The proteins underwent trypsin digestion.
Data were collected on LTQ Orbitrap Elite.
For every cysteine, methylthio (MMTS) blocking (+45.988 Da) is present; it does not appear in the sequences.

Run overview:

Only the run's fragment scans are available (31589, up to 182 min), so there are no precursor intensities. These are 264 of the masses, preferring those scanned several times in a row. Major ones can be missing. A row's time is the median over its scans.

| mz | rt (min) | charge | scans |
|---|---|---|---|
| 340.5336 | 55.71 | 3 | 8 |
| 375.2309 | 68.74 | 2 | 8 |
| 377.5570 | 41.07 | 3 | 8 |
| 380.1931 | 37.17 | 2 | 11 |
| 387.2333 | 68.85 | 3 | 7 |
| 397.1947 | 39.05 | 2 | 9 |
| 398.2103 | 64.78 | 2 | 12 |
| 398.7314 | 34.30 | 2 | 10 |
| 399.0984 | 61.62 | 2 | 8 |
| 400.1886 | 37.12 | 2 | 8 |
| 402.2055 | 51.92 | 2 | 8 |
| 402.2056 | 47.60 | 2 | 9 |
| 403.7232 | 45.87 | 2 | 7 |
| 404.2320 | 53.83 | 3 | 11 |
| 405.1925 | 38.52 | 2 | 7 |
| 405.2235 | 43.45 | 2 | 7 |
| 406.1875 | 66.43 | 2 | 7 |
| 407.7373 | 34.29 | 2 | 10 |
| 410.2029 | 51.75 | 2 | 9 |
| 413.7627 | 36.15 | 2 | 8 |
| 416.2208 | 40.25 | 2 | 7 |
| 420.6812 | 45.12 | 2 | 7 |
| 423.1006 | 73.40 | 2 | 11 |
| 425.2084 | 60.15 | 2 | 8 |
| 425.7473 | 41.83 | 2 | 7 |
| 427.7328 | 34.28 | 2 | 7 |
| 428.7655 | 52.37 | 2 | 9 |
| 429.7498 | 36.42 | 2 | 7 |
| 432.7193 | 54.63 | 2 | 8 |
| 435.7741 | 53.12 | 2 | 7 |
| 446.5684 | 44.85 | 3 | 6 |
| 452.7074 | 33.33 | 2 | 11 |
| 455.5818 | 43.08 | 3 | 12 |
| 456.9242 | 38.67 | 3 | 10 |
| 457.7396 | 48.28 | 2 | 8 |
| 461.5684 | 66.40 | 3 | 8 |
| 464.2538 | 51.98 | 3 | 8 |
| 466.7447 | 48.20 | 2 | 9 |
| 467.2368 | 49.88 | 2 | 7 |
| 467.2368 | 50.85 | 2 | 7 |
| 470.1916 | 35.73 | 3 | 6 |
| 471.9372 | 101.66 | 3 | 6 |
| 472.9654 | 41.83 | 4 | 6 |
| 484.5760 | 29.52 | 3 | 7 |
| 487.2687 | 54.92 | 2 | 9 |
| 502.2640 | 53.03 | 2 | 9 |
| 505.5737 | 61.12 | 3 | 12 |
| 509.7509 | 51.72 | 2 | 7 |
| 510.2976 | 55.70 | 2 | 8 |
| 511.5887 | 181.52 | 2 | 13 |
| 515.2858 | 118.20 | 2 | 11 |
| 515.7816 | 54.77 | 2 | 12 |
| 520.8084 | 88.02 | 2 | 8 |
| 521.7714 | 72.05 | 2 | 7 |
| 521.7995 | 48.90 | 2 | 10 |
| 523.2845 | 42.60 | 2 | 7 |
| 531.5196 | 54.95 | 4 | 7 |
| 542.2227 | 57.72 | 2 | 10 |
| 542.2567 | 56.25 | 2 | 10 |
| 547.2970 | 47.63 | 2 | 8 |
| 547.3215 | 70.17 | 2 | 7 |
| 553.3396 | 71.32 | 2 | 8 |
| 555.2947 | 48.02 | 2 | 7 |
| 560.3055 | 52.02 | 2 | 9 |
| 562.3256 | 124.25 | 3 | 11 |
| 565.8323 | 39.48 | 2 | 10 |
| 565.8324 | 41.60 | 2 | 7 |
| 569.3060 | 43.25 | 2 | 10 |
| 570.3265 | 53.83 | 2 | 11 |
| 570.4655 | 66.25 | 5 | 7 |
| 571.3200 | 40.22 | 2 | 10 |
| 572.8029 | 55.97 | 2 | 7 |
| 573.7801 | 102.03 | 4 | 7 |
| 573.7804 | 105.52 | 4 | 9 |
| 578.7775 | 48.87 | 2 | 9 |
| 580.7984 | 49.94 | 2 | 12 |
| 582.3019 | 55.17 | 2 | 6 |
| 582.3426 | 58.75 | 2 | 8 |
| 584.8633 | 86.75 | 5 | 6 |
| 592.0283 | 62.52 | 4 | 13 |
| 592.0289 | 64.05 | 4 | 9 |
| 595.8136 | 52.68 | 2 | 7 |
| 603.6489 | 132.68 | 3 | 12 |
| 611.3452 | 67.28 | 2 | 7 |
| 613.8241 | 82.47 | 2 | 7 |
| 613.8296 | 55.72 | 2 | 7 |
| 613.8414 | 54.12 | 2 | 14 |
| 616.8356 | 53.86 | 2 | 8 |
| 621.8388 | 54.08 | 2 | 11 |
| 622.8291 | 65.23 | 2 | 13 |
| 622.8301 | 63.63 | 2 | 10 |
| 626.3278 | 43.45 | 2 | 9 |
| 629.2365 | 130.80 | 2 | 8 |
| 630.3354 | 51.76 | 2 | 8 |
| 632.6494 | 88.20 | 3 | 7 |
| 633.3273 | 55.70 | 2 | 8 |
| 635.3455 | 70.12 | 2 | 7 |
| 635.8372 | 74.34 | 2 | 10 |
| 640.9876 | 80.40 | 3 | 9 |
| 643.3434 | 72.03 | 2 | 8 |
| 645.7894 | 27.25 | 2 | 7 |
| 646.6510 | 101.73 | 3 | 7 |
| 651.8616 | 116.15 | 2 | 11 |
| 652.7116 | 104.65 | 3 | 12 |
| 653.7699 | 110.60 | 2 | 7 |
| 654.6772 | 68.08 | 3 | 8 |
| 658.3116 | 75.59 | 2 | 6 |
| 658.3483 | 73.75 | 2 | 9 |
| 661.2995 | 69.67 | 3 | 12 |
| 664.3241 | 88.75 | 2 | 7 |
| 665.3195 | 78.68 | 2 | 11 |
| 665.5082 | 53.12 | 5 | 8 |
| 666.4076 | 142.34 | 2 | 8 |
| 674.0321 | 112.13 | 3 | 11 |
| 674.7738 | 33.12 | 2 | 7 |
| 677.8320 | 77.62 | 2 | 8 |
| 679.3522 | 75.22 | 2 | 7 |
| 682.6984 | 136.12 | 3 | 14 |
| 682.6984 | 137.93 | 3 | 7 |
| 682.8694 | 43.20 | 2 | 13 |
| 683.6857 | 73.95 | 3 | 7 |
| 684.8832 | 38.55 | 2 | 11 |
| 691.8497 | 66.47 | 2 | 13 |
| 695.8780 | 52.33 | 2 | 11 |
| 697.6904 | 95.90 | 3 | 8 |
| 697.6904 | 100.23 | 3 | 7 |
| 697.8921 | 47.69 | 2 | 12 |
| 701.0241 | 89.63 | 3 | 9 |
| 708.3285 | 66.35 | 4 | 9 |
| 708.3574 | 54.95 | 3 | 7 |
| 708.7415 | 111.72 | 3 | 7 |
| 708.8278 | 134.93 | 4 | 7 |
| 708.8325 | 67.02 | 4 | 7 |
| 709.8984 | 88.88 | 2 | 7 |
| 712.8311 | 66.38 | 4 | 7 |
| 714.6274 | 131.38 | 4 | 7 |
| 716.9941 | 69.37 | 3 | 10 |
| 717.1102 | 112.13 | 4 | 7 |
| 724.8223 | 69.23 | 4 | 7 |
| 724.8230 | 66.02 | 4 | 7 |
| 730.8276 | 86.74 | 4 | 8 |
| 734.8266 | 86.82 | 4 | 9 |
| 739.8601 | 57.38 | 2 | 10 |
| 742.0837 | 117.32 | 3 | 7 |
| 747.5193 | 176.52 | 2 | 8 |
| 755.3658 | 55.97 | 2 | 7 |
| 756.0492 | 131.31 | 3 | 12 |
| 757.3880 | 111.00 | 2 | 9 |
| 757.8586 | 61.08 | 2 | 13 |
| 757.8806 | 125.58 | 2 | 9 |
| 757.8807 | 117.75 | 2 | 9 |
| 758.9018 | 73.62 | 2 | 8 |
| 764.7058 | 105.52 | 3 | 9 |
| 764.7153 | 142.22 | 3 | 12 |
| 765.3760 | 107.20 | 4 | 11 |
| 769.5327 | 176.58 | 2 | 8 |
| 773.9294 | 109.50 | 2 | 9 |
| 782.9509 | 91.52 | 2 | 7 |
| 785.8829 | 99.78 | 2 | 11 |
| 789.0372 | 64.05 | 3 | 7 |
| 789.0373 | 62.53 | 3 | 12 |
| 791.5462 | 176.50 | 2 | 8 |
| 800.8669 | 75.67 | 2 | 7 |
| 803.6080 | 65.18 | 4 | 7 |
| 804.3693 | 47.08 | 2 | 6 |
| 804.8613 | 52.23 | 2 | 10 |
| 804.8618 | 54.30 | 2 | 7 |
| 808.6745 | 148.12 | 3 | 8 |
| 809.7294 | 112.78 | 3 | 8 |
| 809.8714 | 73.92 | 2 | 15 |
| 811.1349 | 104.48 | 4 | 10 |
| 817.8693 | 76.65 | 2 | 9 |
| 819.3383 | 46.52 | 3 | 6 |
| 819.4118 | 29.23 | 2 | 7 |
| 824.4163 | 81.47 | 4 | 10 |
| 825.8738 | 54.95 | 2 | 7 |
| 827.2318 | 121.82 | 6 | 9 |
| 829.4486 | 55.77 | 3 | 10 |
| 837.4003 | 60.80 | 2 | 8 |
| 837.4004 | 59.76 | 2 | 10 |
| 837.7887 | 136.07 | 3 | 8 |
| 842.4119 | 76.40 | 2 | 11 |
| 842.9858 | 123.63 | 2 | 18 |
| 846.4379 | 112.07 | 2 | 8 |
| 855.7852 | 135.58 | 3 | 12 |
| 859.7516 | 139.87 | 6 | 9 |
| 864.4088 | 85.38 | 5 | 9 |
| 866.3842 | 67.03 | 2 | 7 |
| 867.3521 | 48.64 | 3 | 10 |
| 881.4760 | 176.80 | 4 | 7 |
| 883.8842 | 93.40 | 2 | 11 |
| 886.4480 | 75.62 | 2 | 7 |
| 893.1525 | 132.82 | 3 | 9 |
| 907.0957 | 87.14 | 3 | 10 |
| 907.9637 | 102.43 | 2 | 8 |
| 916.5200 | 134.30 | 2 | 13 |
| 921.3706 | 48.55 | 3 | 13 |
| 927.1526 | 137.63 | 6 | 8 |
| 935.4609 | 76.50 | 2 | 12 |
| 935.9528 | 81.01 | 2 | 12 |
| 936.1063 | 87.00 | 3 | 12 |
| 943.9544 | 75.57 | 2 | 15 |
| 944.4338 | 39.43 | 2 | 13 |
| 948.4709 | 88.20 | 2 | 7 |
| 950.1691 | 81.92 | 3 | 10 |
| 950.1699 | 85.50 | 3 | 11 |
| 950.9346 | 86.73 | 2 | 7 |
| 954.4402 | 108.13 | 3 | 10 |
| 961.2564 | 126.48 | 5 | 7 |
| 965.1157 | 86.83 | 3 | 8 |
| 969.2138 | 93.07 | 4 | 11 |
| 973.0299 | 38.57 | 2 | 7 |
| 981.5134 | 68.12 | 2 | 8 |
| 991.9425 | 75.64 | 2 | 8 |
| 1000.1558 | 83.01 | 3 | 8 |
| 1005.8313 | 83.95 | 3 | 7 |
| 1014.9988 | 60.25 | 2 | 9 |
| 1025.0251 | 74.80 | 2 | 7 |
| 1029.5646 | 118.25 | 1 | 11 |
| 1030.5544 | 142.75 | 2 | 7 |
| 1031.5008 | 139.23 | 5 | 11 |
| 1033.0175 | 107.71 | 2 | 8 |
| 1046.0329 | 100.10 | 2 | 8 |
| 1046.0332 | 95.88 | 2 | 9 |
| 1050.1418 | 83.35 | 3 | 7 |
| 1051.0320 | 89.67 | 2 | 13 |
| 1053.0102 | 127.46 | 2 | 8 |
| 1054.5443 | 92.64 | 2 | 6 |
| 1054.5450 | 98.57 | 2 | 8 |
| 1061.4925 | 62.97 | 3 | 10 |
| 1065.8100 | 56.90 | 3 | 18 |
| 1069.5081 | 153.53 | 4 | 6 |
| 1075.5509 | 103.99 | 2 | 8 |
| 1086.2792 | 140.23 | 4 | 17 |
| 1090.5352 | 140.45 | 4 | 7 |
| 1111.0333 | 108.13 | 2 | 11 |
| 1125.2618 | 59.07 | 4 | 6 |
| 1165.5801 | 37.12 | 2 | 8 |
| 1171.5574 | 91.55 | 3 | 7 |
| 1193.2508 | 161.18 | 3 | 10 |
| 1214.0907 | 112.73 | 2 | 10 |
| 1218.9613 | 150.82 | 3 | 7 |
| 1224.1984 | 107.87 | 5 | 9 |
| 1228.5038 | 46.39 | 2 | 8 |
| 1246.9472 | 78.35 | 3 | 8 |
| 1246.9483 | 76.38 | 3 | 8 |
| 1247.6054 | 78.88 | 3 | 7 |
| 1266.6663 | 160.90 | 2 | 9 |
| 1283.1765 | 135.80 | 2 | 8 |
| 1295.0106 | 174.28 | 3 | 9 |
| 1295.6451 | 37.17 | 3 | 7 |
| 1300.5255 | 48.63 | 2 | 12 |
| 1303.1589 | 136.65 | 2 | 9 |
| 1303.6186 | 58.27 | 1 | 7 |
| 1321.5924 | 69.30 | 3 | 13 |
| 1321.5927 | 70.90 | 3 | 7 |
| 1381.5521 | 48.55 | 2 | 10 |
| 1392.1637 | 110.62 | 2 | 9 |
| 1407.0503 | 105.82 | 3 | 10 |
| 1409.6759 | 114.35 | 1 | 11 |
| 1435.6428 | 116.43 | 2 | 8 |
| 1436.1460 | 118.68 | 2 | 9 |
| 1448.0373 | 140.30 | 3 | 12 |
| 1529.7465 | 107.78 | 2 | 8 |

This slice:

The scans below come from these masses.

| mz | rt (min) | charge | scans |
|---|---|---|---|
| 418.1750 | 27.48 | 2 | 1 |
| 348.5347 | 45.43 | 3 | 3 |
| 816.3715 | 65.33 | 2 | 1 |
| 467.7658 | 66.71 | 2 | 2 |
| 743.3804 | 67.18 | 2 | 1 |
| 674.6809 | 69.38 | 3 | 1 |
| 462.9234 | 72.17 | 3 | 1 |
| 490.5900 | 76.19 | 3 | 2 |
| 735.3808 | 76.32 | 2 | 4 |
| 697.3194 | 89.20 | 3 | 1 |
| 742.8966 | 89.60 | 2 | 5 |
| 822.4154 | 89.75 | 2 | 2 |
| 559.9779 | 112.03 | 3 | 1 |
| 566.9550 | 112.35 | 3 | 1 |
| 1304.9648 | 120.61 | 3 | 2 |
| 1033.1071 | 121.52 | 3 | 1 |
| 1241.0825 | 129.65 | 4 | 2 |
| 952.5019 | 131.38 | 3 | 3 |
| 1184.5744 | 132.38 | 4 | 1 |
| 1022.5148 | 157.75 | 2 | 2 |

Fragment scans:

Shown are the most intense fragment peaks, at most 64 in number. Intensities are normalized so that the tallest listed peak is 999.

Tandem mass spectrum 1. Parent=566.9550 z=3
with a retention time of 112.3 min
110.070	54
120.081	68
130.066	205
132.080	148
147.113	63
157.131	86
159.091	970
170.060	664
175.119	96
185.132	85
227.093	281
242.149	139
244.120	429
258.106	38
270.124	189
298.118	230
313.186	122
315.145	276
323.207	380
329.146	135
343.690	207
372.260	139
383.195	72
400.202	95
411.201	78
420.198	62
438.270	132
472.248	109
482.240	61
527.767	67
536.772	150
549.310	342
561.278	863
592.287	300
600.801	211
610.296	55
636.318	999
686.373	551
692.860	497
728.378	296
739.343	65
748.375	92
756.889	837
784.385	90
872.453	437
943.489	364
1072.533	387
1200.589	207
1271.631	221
Ions assigned: y1 (175.12) | y4 (549.31) | y5 (686.37) | y5(2+) (343.69) | y6 (872.45) | y7 (943.49) | y7(2+) (472.25) | y8 (1072.53) | y8(2+) (536.77) | y9 (1200.59) | y9(2+) (600.80) | y10 (1271.63) | y10(2+) (636.32) | y11(2+) (692.86) | y12(2+) (728.38) | y13(2+) (756.89) | b3 (315.15) | y8-H2O(2+) (527.77) | y9-NH3(2+) (592.29) | y13-NH3(2+) (748.38) | b6-NH3 (610.30) | b7-NH3 (739.34) | precursor-NH3(3+) (561.28) | internal GAI (242.15) | internal QE (258.11) | internal IAQ (313.19) | internal AQE (329.15) | H immonium (110.07) | F immonium (120.08) | W immonium (159.09)
Peptide: WGAIAQEAWHNIFR, 0.99

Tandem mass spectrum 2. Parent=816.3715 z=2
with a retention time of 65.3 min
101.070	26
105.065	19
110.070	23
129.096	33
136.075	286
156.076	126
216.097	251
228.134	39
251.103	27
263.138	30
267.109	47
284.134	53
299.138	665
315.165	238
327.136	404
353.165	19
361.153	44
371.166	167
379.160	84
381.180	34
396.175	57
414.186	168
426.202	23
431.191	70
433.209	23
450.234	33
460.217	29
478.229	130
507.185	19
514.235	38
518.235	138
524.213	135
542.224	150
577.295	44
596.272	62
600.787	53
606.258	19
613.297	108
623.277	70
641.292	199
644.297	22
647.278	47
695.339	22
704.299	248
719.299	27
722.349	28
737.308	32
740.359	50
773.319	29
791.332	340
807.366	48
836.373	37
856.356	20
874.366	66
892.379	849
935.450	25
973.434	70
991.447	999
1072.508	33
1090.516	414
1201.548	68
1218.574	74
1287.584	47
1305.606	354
Ions assigned: y1 (156.08) | y2 (284.13) | y3 (371.17) | y4 (518.24) | y5 (647.28) | y6 (704.30) | y7 (791.33) | y8 (892.38) | y9 (991.45) | y10 (1090.52) | y11 (1218.57) | y12 (1305.61) | b2 (327.14) | b4 (542.22) | b5 (641.29) | b6 (740.36) | y2-NH3 (267.11) | y7-H2O (773.32) | y8-H2O (874.37) | y9-H2O (973.43) | y10-H2O (1072.51) | y11-NH3 (1201.55) | y11-H2O(2+) (600.79) | y12-H2O (1287.58) | y12-H2O(2+) (644.30) | b4-H2O (524.21) | b5-H2O (623.28) | b6-H2O (722.35) | a2 (299.14) | a5 (613.30) | precursor-H2O(2+) (807.37) | internal SQ (216.10) | internal QV (228.13) | internal YS (251.10) | internal SQV (315.17) | internal YSQ-H2O (361.15) | internal YSQ (379.16) | internal YSQV (478.23) | Q immonium (101.07) | H immonium (110.07) | Y immonium (136.08)
Peptide: YYSQVVTSGEFSQH, 0.99

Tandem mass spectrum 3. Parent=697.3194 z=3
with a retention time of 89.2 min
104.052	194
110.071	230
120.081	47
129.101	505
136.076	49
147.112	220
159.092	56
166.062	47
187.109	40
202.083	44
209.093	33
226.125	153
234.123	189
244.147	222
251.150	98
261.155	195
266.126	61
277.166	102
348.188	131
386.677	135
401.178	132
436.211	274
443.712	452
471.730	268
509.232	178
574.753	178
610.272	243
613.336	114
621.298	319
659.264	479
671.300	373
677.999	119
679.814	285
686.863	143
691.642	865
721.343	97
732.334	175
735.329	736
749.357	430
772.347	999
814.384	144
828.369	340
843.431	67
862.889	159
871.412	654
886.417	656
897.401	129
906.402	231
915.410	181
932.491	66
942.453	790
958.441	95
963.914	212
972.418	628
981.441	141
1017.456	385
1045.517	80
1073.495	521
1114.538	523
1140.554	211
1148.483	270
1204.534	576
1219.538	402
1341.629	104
Ions assigned: y1 (147.11) | y2 (261.16) | y3 (348.19) | y5 (621.30) | y6 (749.36) | y7 (886.42) | y7(2+) (443.71) | y8 (1017.46) | y8(2+) (509.23) | y9(2+) (574.75) | y10 (1219.54) | y10(2+) (610.27) | b3 (401.18) | b5 (659.26) | b6 (772.35) | b6(2+) (386.68) | b7 (871.41) | b7(2+) (436.21) | b8 (942.45) | b8(2+) (471.73) | b9 (1073.50) | b10 (1204.53) | b11(2+) (671.30) | b12(2+) (735.33) | b13(2+) (828.37) | b16(2+) (972.42) | y1-H2O (129.10) | y6-NH3 (732.33) | b15-H2O(2+) (906.40) | b16-NH3(2+) (963.91) | precursor-NH3(3+) (691.64) | internal SN (202.08) | internal HQ (266.13) | M immonium (104.05) | H immonium (110.07) | W immonium (159.09)
Peptide: REDEELVAMMHQWSSNK, 0.99

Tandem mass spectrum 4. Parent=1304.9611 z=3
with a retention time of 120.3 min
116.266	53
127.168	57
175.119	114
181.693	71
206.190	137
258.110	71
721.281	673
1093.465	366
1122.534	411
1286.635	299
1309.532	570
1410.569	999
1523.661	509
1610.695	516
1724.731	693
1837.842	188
Ions assigned: y1 (175.12) | y5 (721.28) | y9 (1093.47) | y11 (1309.53) | y12 (1410.57) | y13 (1523.66) | y14 (1610.70)
Peptide: FKSKATLTVDKPSSTAYM[Oxidation]QLSSLTSEDSAVYYCAR via the M+2 peak, 0.55 or something else, 0.45

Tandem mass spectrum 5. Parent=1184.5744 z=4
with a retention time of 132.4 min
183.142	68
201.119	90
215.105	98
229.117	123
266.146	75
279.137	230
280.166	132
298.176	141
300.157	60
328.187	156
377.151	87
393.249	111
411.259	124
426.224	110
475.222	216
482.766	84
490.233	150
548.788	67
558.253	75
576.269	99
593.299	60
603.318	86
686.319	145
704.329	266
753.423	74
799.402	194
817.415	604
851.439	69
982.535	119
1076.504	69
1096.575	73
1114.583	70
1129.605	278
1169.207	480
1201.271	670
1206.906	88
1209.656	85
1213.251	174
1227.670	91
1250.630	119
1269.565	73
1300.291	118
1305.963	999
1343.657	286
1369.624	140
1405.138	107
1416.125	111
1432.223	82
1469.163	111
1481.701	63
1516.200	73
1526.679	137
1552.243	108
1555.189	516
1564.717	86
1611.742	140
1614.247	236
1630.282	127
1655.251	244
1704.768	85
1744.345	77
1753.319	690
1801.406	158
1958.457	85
Ions assigned: none
Peptide: none found

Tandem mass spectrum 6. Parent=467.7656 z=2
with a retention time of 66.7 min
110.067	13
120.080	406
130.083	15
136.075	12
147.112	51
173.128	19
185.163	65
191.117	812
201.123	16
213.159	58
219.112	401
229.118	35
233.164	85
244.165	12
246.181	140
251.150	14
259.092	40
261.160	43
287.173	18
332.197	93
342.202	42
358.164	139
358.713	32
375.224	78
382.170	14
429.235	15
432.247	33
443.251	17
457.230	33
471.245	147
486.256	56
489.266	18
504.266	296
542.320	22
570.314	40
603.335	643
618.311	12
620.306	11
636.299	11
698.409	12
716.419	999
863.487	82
Ions assigned: y1 (147.11) | y2 (246.18) | y3 (375.22) | y4 (504.27) | y5 (603.34) | y6 (716.42) | y6(2+) (358.71) | y7 (863.49) | y7(2+) (432.25) | b2 (219.11) | b3 (332.20) | y4-H2O (486.26) | y6-H2O (698.41) | a2 (191.12) | internal LV-CO (185.16) | internal VE-CO (201.12) | internal LV (213.16) | internal VE (229.12) | internal FL-CO (233.16) | internal EE (259.09) | internal FL (261.16) | internal LVE (342.20) | internal VEEV (457.23) | internal LVEE (471.25) | F immonium (120.08)
Peptide: AFLVEEVK, 0.99

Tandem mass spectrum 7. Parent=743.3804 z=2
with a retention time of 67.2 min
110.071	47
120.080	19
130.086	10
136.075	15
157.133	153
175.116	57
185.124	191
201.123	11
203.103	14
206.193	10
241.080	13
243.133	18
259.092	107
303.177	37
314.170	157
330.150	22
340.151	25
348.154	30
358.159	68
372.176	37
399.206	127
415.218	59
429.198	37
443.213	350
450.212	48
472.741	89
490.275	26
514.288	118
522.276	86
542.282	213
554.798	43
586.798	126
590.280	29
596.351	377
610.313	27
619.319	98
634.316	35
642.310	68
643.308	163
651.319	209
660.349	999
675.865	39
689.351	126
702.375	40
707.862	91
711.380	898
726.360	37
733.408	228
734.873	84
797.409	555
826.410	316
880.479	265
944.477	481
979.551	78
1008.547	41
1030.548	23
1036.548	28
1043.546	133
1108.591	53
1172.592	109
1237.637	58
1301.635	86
Ions assigned: y1 (175.12) | y2 (303.18) | y3 (450.21) | y5 (660.35) | y6 (797.41) | y6(2+) (399.21) | y7 (944.48) | y7(2+) (472.74) | y8 (1043.55) | y8(2+) (522.28) | y9 (1172.59) | y9(2+) (586.80) | y10 (1301.64) | y10(2+) (651.32) | y11(2+) (707.86) | b3 (314.17) | b4 (443.21) | b5 (542.28) | b6 (689.35) | b7 (826.41) | b9 (1036.55) | y5-CH4SO (596.35) | y6-CH4SO (733.41) | y7-CH4SO (880.48) | y8-CH4SO (979.55) | y8-CH4SO(2+) (490.28) | y9-CH4SO (1108.59) | y9-CH4SO(2+) (554.80) | y10-CH4SO (1237.64) | y10-CH4SO(2+) (619.32) | y10-H2O(2+) (642.31) | y11-CH4SO(2+) (675.87) | a2 (157.13) | a4 (415.22) | a5 (514.29) | a9 (1008.55) | precursor-CH4SO(2+) (711.38) | precursor-NH3(2+) (734.87) | internal EE-H2O (241.08) | internal LE (243.13) | internal EE (259.09) | internal EEV-H2O (340.15) | internal EEV (358.16) | internal LEE (372.18) | H immonium (110.07) | F immonium (120.08)
Peptide: ALEEVFHPIM[Oxidation]QR, 0.99

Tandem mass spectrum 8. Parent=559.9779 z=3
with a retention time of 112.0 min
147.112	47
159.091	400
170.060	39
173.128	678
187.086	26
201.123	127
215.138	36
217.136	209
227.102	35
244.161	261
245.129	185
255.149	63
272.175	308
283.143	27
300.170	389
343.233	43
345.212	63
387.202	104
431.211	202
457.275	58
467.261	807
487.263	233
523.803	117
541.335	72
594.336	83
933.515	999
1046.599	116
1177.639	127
Ions assigned: y1 (147.11) | y3 (343.23) | y4 (457.28) | y5 (594.34) | y8 (933.52) | y8(2+) (467.26) | y9 (1046.60) | y9(2+) (523.80) | y10 (1177.64) | b2 (201.12) | b3 (387.20) | a2 (173.13) | internal LM-CO (217.14) | internal PE (227.10) | internal LM (245.13) | internal IW-CO (272.18) | internal IW (300.17) | internal WLM (431.21) | W immonium (159.09)
Peptide: SIWLMIPEIHNPVK via the M+1 peak, 0.99

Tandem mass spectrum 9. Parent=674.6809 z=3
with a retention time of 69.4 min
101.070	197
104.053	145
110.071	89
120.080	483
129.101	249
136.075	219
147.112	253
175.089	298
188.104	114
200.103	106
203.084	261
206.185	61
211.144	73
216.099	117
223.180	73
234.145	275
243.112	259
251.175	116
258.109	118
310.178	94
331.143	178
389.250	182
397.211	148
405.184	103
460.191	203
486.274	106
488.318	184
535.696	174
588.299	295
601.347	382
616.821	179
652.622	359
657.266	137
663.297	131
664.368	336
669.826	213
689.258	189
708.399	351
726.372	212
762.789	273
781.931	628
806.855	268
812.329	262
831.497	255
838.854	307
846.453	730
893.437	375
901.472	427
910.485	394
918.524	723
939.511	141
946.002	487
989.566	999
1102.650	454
Ions assigned: y1 (147.11) | y3 (389.25) | y4 (488.32) | y7 (831.50) | y8 (918.52) | y9 (989.57) | y10 (1102.65) | y13(2+) (708.40) | y14(2+) (781.93) | y15(2+) (846.45) | y16(2+) (910.49) | y17(2+) (946.00) | b2 (203.08) | b3 (331.14) | b4 (460.19) | y1-H2O (129.10) | y9-H2O(2+) (486.27) | y12-NH3(2+) (664.37) | y16-H2O(2+) (901.47) | a2 (175.09) | internal AQ (200.10) | internal QE (258.11) | Q immonium (101.07) | M immonium (104.05) | F immonium (120.08)
Peptide: MAQEFANQLASTEIVNKK, 0.99

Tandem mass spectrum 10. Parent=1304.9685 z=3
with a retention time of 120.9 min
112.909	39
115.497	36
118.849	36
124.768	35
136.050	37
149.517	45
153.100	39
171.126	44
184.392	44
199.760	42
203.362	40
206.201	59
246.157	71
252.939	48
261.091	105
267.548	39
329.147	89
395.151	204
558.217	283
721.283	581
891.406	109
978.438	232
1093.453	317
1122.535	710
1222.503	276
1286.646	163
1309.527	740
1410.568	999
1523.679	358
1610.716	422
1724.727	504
Ions assigned: y2 (246.16) | y3 (395.15) | y4 (558.22) | y5 (721.28) | y7 (891.41) | y8 (978.44) | y9 (1093.45) | y10 (1222.50) | y11 (1309.53) | y12 (1410.57) | y13 (1523.68) | y14 (1610.72)
Peptide: FKSKATLTVDKPSSTAYM[Oxidation]QLSSLTSEDSAVYYCAR via the M+2 peak, 0.80 or FKSKATLTVDKP[Oxidation]SSTAYMQLSSLTSEDSAVYYCAR via the M+2 peak, 0.05

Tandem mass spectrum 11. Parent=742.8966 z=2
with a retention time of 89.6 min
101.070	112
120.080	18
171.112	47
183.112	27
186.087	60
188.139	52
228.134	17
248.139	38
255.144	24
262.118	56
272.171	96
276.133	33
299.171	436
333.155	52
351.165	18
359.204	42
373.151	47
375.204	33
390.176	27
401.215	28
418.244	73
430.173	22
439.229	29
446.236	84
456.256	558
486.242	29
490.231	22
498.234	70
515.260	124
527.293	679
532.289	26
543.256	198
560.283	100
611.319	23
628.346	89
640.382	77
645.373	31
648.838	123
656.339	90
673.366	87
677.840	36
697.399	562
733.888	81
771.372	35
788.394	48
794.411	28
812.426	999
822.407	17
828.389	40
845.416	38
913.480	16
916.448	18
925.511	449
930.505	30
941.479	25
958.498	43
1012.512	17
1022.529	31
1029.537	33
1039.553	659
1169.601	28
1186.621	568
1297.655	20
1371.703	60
Ions assigned: y2 (272.17) | y4 (456.26) | y5 (527.29) | y6 (640.38) | y7 (697.40) | y8 (812.43) | y9 (925.51) | y10 (1039.55) | y11 (1186.62) | y13 (1371.70) | b2 (171.11) | b3 (299.17) | b4 (446.24) | b5 (560.28) | b6 (673.37) | b7 (788.39) | b8 (845.42) | b9 (958.50) | b10 (1029.54) | y2-NH3 (255.14) | y4-NH3 (439.23) | y8-H2O (794.41) | y10-NH3 (1022.53) | y11-NH3 (1169.60) | y12-NH3 (1297.66) | y12-H2O(2+) (648.84) | y13-NH3(2+) (677.84) | b5-NH3 (543.26) | b6-NH3 (656.34) | b7-NH3 (771.37) | b8-NH3 (828.39) | b9-NH3 (941.48) | b10-NH3 (1012.51) | a4 (418.24) | a5 (532.29) | a6 (645.37) | a9 (930.51) | precursor-H2O(2+) (733.89) | internal GQ (186.09) | internal NL (228.13) | internal QF-CO (248.14) | internal FN (262.12) | internal QF (276.13) | internal GQF (333.16) | internal FNL (375.20) | internal QFN (390.18) | internal FNLD (490.23) | Q immonium (101.07) | F immonium (120.08)
Peptide: LGQFNLDGIAP[Oxidation]APR, 0.55 or something else, 0.45

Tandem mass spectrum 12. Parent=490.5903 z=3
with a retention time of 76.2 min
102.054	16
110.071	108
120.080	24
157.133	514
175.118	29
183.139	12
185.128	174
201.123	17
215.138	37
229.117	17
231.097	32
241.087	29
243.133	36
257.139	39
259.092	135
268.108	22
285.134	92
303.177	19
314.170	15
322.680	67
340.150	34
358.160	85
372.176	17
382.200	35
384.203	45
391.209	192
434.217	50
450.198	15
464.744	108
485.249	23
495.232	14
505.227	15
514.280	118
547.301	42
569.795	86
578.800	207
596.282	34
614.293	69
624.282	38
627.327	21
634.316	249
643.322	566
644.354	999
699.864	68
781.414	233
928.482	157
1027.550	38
Relative to scan 7, the neutral mass is about 16.00 Da lighter. The peaks in common include scan 7's b3, y1 and y2. Shifted by that mass, divided by the ion's charge: scan 7's y3 to 434.22, y5 to 644.35, y6 to 781.41, y6(2+) to 391.21, y7 to 928.48.
Ions assigned: y1 (175.12) | y2 (303.18) | y3 (434.22) | y4 (547.30) | y5 (644.35) | y5(2+) (322.68) | y6 (781.41) | y6(2+) (391.21) | y7 (928.48) | y7(2+) (464.74) | y8 (1027.55) | y8(2+) (514.28) | y9(2+) (578.80) | y10(2+) (643.32) | y11(2+) (699.86) | b2 (185.13) | b3 (314.17) | y5-NH3 (627.33) | y9-H2O(2+) (569.80) | y10-H2O(2+) (634.32) | a2 (157.13) | internal EV-CO (201.12) | internal LE-CO (215.14) | internal EV (229.12) | internal EE-CO (231.10) | internal LE (243.13) | internal FH-CO (257.14) | internal EE (259.09) | internal FH (285.13) | internal EEV-H2O (340.15) | internal EEV (358.16) | internal LEE (372.18) | internal VFH (384.20) | internal EEVF (505.23) | E immonium (102.05) | H immonium (110.07) | F immonium (120.08)
Peptide: ALEEVFHPIMQR, 0.99

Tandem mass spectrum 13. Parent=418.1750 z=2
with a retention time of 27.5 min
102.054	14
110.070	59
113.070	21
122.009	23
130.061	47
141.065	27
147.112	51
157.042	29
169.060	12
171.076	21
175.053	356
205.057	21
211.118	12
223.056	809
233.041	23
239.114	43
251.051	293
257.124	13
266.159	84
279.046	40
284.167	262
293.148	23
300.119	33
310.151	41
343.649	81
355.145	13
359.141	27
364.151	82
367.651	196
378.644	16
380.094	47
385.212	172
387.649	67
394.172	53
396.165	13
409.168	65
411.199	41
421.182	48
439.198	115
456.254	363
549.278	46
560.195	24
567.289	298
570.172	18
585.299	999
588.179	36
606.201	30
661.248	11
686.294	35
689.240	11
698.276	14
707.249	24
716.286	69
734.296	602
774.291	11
Ions assigned: y1 (147.11) | y2 (284.17) | y3 (385.21) | y4 (456.25) | y5 (585.30) | y5(2+) (293.15) | y6 (734.30) | y6(2+) (367.65) | b2 (251.05) | b3 (380.09) | b6 (689.24) | y2-H2O (266.16) | y5-H2O (567.29) | y6-H2O (716.29) | y6-NH3(2+) (359.14) | b2-H2O (233.04) | a2 (223.06) | precursor-H2O(2+) (409.17) | internal TH-CO (211.12) | internal TH (239.11) | internal CE (279.05) | internal ATH (310.15) | E immonium (102.05) | H immonium (110.07)
Peptide: TCEATHK, 0.99

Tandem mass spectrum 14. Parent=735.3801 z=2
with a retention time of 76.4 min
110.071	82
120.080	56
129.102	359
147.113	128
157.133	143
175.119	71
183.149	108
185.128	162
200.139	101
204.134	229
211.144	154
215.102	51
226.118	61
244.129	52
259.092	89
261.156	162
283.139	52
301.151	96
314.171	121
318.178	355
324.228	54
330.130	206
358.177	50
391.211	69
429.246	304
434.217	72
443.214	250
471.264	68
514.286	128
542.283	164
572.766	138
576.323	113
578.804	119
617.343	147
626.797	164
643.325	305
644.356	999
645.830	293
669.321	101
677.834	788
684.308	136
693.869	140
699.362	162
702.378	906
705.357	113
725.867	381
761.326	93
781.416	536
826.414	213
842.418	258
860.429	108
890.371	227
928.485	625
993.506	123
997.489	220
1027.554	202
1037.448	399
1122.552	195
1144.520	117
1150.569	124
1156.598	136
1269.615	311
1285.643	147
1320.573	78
The same neutral mass as scan 12, in a different charge state and at about the same time. Shared peaks include scan 12's y5, y6, y6(2+), y7, y8, y8(2+), y9(2+) and y10(2+).
Ions assigned: y1 (175.12) | y3 (434.22) | y5 (644.36) | y6 (781.42) | y6(2+) (391.21) | y7 (928.49) | y8 (1027.55) | y8(2+) (514.29) | y9 (1156.60) | y9(2+) (578.80) | y10 (1285.64) | y10(2+) (643.33) | b2 (185.13) | b3 (314.17) | b4 (443.21) | b5 (542.28) | b7 (826.41) | a2 (157.13) | H immonium (110.07) | F immonium (120.08)
Peptide: ALEEVFHPIMQR, 0.99

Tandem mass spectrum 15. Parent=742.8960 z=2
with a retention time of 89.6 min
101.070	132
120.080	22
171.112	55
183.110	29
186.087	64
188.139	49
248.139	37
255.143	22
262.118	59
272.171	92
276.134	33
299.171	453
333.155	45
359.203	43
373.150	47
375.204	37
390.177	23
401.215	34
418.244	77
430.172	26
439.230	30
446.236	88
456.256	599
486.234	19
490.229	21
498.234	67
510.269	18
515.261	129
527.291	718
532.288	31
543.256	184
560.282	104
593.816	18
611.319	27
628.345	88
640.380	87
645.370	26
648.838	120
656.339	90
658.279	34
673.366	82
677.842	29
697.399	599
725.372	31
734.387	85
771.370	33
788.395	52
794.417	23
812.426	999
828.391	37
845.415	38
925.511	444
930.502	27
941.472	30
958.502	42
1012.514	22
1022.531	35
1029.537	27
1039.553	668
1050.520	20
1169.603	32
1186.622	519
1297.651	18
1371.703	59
Ions assigned: y2 (272.17) | y4 (456.26) | y5 (527.29) | y6 (640.38) | y7 (697.40) | y8 (812.43) | y9 (925.51) | y10 (1039.55) | y11 (1186.62) | y11(2+) (593.82) | y13 (1371.70) | b2 (171.11) | b3 (299.17) | b4 (446.24) | b5 (560.28) | b6 (673.37) | b7 (788.40) | b8 (845.42) | b9 (958.50) | b10 (1029.54) | y2-NH3 (255.14) | y4-NH3 (439.23) | y5-NH3 (510.27) | y8-H2O (794.42) | y10-NH3 (1022.53) | y11-NH3 (1169.60) | y12-NH3 (1297.65) | y12-H2O(2+) (648.84) | y13-NH3(2+) (677.84) | b5-NH3 (543.26) | b6-NH3 (656.34) | b7-NH3 (771.37) | b8-NH3 (828.39) | b9-NH3 (941.47) | b10-NH3 (1012.51) | a4 (418.24) | a5 (532.29) | a6 (645.37) | a9 (930.50) | precursor-NH3(2+) (734.39) | internal GQ (186.09) | internal QF-CO (248.14) | internal FN (262.12) | internal QF (276.13) | internal GQF (333.16) | internal FNL (375.20) | internal QFN (390.18) | internal FNLD (490.23) | Q immonium (101.07) | F immonium (120.08)
Peptide: LGQFNLDGIAP[Oxidation]APR, 0.55 or something else, 0.45

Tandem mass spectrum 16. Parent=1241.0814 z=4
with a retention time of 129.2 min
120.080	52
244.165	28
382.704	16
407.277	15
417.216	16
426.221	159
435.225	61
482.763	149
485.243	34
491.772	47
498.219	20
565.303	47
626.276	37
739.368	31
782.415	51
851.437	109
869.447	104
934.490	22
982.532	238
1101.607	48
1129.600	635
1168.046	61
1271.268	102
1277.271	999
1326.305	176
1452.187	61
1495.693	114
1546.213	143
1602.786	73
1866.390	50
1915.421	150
Ions assigned: none
Peptide: no confident match

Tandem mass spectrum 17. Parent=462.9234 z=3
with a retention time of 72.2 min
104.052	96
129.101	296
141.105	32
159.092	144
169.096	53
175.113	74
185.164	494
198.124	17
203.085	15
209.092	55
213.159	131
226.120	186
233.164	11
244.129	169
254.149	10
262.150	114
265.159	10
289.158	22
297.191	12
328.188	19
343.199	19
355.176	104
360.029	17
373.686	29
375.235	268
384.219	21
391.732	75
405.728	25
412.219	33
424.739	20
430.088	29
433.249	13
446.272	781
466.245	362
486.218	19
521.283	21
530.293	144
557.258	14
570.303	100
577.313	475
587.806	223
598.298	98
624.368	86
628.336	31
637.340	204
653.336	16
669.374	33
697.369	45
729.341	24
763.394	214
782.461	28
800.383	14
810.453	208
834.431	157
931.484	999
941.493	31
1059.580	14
Ions assigned: y2 (262.15) | y3 (375.24) | y4 (446.27) | y5 (577.31) | y5(2+) (289.16) | y6 (763.39) | y7 (834.43) | y8 (931.48) | y8(2+) (466.25) | y9 (1059.58) | y9(2+) (530.29) | y10(2+) (587.81) | y11(2+) (637.34) | b2 (213.16) | b3 (328.19) | b6 (624.37) | b7 (810.45) | b7(2+) (405.73) | b8 (941.49) | y6-NH3(2+) (373.69) | y9-H2O(2+) (521.28) | y11-H2O(2+) (628.34) | a2 (185.16) | a7 (782.46) | internal PA (169.10) | internal MA (203.09) | internal DK (244.13) | internal KPA (297.19) | internal VDK (343.20) | internal PAW (355.18) | internal DKPA (412.22) | internal PAWM (486.22) | internal PAWMA (557.26) | M immonium (104.05) | W immonium (159.09)
Peptide: LVDKPAWMALSR, 0.50 or IVDKPAWMALSR, 0.50

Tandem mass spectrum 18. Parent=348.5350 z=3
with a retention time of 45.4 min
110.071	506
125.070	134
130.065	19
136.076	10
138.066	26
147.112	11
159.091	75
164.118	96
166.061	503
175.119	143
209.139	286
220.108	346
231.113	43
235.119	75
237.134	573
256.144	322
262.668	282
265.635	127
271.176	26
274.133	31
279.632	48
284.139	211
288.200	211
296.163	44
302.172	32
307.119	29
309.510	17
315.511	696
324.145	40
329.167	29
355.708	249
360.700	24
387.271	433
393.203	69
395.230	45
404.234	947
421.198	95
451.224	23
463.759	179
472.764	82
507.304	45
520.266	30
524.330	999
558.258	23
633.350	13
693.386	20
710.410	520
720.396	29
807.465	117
Ions assigned: y1 (175.12) | y2 (288.20) | y3 (387.27) | y4 (524.33) | y4(2+) (262.67) | y5 (710.41) | y5(2+) (355.71) | y6 (807.47) | y6(2+) (404.23) | y7(2+) (472.76) | y7(3+) (315.51) | b2 (237.13) | b4 (520.27) | b5(2+) (329.17) | y2-NH3 (271.18) | y4-NH3 (507.30) | y5-NH3 (693.39) | a2 (209.14) | internal HP (235.12) | internal PW-CO (256.14) | internal PW (284.14) | internal WH (324.15) | internal HPW (421.20) | internal HPWH (558.26) | internal PWHVL (633.35) | H immonium (110.07) | W immonium (159.09)
Peptide: VHPWHVLR, 0.99

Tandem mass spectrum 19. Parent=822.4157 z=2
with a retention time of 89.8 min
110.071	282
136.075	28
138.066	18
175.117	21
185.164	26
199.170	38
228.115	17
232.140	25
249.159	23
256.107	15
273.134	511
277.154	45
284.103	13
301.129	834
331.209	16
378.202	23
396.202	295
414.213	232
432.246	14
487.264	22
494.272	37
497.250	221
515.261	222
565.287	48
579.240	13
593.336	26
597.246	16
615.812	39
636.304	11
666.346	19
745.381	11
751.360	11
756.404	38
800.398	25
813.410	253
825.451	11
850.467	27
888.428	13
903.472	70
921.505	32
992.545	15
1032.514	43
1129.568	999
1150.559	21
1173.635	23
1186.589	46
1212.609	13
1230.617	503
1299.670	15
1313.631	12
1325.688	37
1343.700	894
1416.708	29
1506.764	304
Ions assigned: y1 (175.12) | y2 (232.14) | y3 (331.21) | y4 (494.27) | y5 (593.34) | y6 (756.40) | y7 (903.47) | y8 (1032.51) | y9 (1129.57) | y9(2+) (565.29) | y10 (1230.62) | y10(2+) (615.81) | y11 (1343.70) | y12 (1506.76) | b2 (301.13) | b3 (414.21) | b4 (515.26) | b7 (888.43) | b9 (1150.56) | b10 (1313.63) | y10-H2O (1212.61) | y11-H2O (1325.69) | b3-H2O (396.20) | b4-H2O (497.25) | a2 (273.13) | a4 (487.26) | precursor-H2O(2+) (813.41) | internal YL-CO (249.16) | internal YL (277.15) | internal YLT (378.20) | internal PEFYV (636.30) | H immonium (110.07) | Y immonium (136.08)
Peptide: HYLTPEFYVYVGR, 0.99

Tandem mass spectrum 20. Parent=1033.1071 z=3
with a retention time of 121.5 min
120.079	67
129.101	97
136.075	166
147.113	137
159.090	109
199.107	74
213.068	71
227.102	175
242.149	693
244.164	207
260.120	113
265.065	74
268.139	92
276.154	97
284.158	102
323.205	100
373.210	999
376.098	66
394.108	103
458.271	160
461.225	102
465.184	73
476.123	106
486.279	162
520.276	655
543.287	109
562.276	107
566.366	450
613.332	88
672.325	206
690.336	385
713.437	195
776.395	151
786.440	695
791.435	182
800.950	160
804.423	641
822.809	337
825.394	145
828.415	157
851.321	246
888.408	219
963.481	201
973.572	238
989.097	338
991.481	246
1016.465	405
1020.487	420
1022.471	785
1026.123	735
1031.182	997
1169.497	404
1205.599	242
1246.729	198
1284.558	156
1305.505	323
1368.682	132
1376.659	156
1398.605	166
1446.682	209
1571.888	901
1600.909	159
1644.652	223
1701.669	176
Ions assigned: y1 (147.11) | y2 (276.15) | y3 (373.21) | y4 (520.28) | y7 (791.44) | y9 (963.48) | y10 (1020.49) | y11 (1169.50) | y15(2+) (822.81) | y16 (1701.67) | y16(2+) (851.32) | y25(2+) (1305.51) | b2 (242.15) | b4 (486.28) | b5 (543.29) | b8 (828.42) | b9 (991.48) | y1-H2O (129.10) | b13-H2O (1376.66) | F immonium (120.08) | Y immonium (136.08)
Peptide: LQMIGPGMYSQSTGPCNDCGGDGTIFPEK via the M+2 peak, 0.90

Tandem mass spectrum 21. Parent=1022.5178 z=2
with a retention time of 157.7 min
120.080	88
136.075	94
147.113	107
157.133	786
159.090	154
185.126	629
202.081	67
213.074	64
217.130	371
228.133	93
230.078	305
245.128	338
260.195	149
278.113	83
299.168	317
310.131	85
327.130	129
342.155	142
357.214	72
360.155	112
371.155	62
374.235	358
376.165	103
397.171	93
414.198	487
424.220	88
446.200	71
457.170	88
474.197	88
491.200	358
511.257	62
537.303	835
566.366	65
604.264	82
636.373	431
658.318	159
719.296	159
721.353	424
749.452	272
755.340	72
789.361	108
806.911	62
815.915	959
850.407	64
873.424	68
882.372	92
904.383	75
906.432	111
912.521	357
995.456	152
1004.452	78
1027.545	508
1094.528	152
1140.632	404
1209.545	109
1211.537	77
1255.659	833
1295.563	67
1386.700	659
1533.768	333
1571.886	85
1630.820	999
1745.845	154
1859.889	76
Ions assigned: y1 (147.11) | y2 (260.20) | y3 (374.24) | y4 (537.30) | y5 (636.37) | y6 (749.45) | y7 (912.52) | y8 (1027.55) | y9 (1140.63) | y10 (1255.66) | y11 (1386.70) | y12 (1533.77) | y13 (1630.82) | y13(2+) (815.92) | y14 (1745.85) | y14(2+) (873.42) | y15 (1859.89) | b2 (185.13) | b3 (299.17) | b4 (414.20) | b5 (511.26) | b6 (658.32) | b7 (789.36) | b8 (904.38) | b11 (1295.56) | y3-NH3 (357.21) | y13-H2O(2+) (806.91) | b4-NH3 (397.17) | a2 (157.13) | internal ND-CO (202.08) | internal IN (228.13) | internal ND (230.08) | internal PF (245.13) | internal YN (278.11) | internal NDP (327.13) | internal DPF (360.16) | internal NDPF (474.20) | internal DPFM (491.20) | F immonium (120.08) | Y immonium (136.08)
Peptide: AINDPFMDLDYLVYNLK, 0.90

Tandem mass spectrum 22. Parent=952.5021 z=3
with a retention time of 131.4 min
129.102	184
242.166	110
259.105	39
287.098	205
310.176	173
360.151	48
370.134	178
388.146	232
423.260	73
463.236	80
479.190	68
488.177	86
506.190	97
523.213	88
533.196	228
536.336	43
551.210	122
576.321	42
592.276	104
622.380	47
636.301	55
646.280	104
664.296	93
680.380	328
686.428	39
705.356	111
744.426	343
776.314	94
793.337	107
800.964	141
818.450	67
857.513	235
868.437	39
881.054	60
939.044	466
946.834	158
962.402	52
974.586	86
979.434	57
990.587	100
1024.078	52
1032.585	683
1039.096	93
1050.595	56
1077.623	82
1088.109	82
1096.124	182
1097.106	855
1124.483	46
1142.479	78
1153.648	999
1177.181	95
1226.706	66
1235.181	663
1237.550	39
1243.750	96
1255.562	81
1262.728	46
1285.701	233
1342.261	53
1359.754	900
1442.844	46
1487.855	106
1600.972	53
Ions assigned: y2 (310.18) | y11 (1359.75) | y11(2+) (680.38) | y13(2+) (800.96) | y14(2+) (857.51) | b10 (1142.48) | b11 (1255.56) | b19(2+) (1097.11) | y1-H2O (129.10) | y5-NH3 (646.28) | b10-H2O (1124.48) | b11-H2O (1237.55) | b19-H2O(2+) (1088.11) | precursor-NH3(3+) (946.83)
Peptide: EISAQTFSYN[Deamidated]LKINLSRIISHEYK, 0.30 or EISAQ[Deamidated]TFSYNLKINLSRIISHEYK, 0.05 or something else, 0.65

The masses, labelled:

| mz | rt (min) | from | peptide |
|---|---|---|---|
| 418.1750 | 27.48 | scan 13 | TCEATHK |
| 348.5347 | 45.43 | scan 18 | VHPWHVLR |
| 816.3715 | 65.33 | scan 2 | YYSQVVTSGEFSQH |
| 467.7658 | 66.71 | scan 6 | AFLVEEVK |
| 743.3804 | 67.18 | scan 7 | ALEEVFHPIM[Oxidation]QR |
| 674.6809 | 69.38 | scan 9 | MAQEFANQLASTEIVNKK |
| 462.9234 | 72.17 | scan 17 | LVDKPAWMALSR (I or L uncertain) |
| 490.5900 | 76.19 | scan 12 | ALEEVFHPIMQR |
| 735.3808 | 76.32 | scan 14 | ALEEVFHPIMQR |
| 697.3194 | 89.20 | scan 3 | REDEELVAMMHQWSSNK |
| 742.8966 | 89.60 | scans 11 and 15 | LGQFNLDGIAP[Oxidation]APR (uncertain) |
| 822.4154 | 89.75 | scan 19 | HYLTPEFYVYVGR |
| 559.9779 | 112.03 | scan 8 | SIWLMIPEIHNPVK via the M+1 peak |
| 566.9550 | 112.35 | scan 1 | WGAIAQEAWHNIFR |
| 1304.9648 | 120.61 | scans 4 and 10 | FKSKATLTVDKPSSTAYM[Oxidation]QLSSLTSEDSAVYYCAR via the M+2 peak (site uncertain) |
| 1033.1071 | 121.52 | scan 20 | LQMIGPGMYSQSTGPCNDCGGDGTIFPEK via the M+2 peak |
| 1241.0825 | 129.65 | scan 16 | unassigned |
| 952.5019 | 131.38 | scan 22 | EISAQTFSYN[Deamidated]LKINLSRIISHEYK (only a guess) |
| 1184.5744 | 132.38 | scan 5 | unassigned |
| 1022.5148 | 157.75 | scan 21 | AINDPFMDLDYLVYNLK |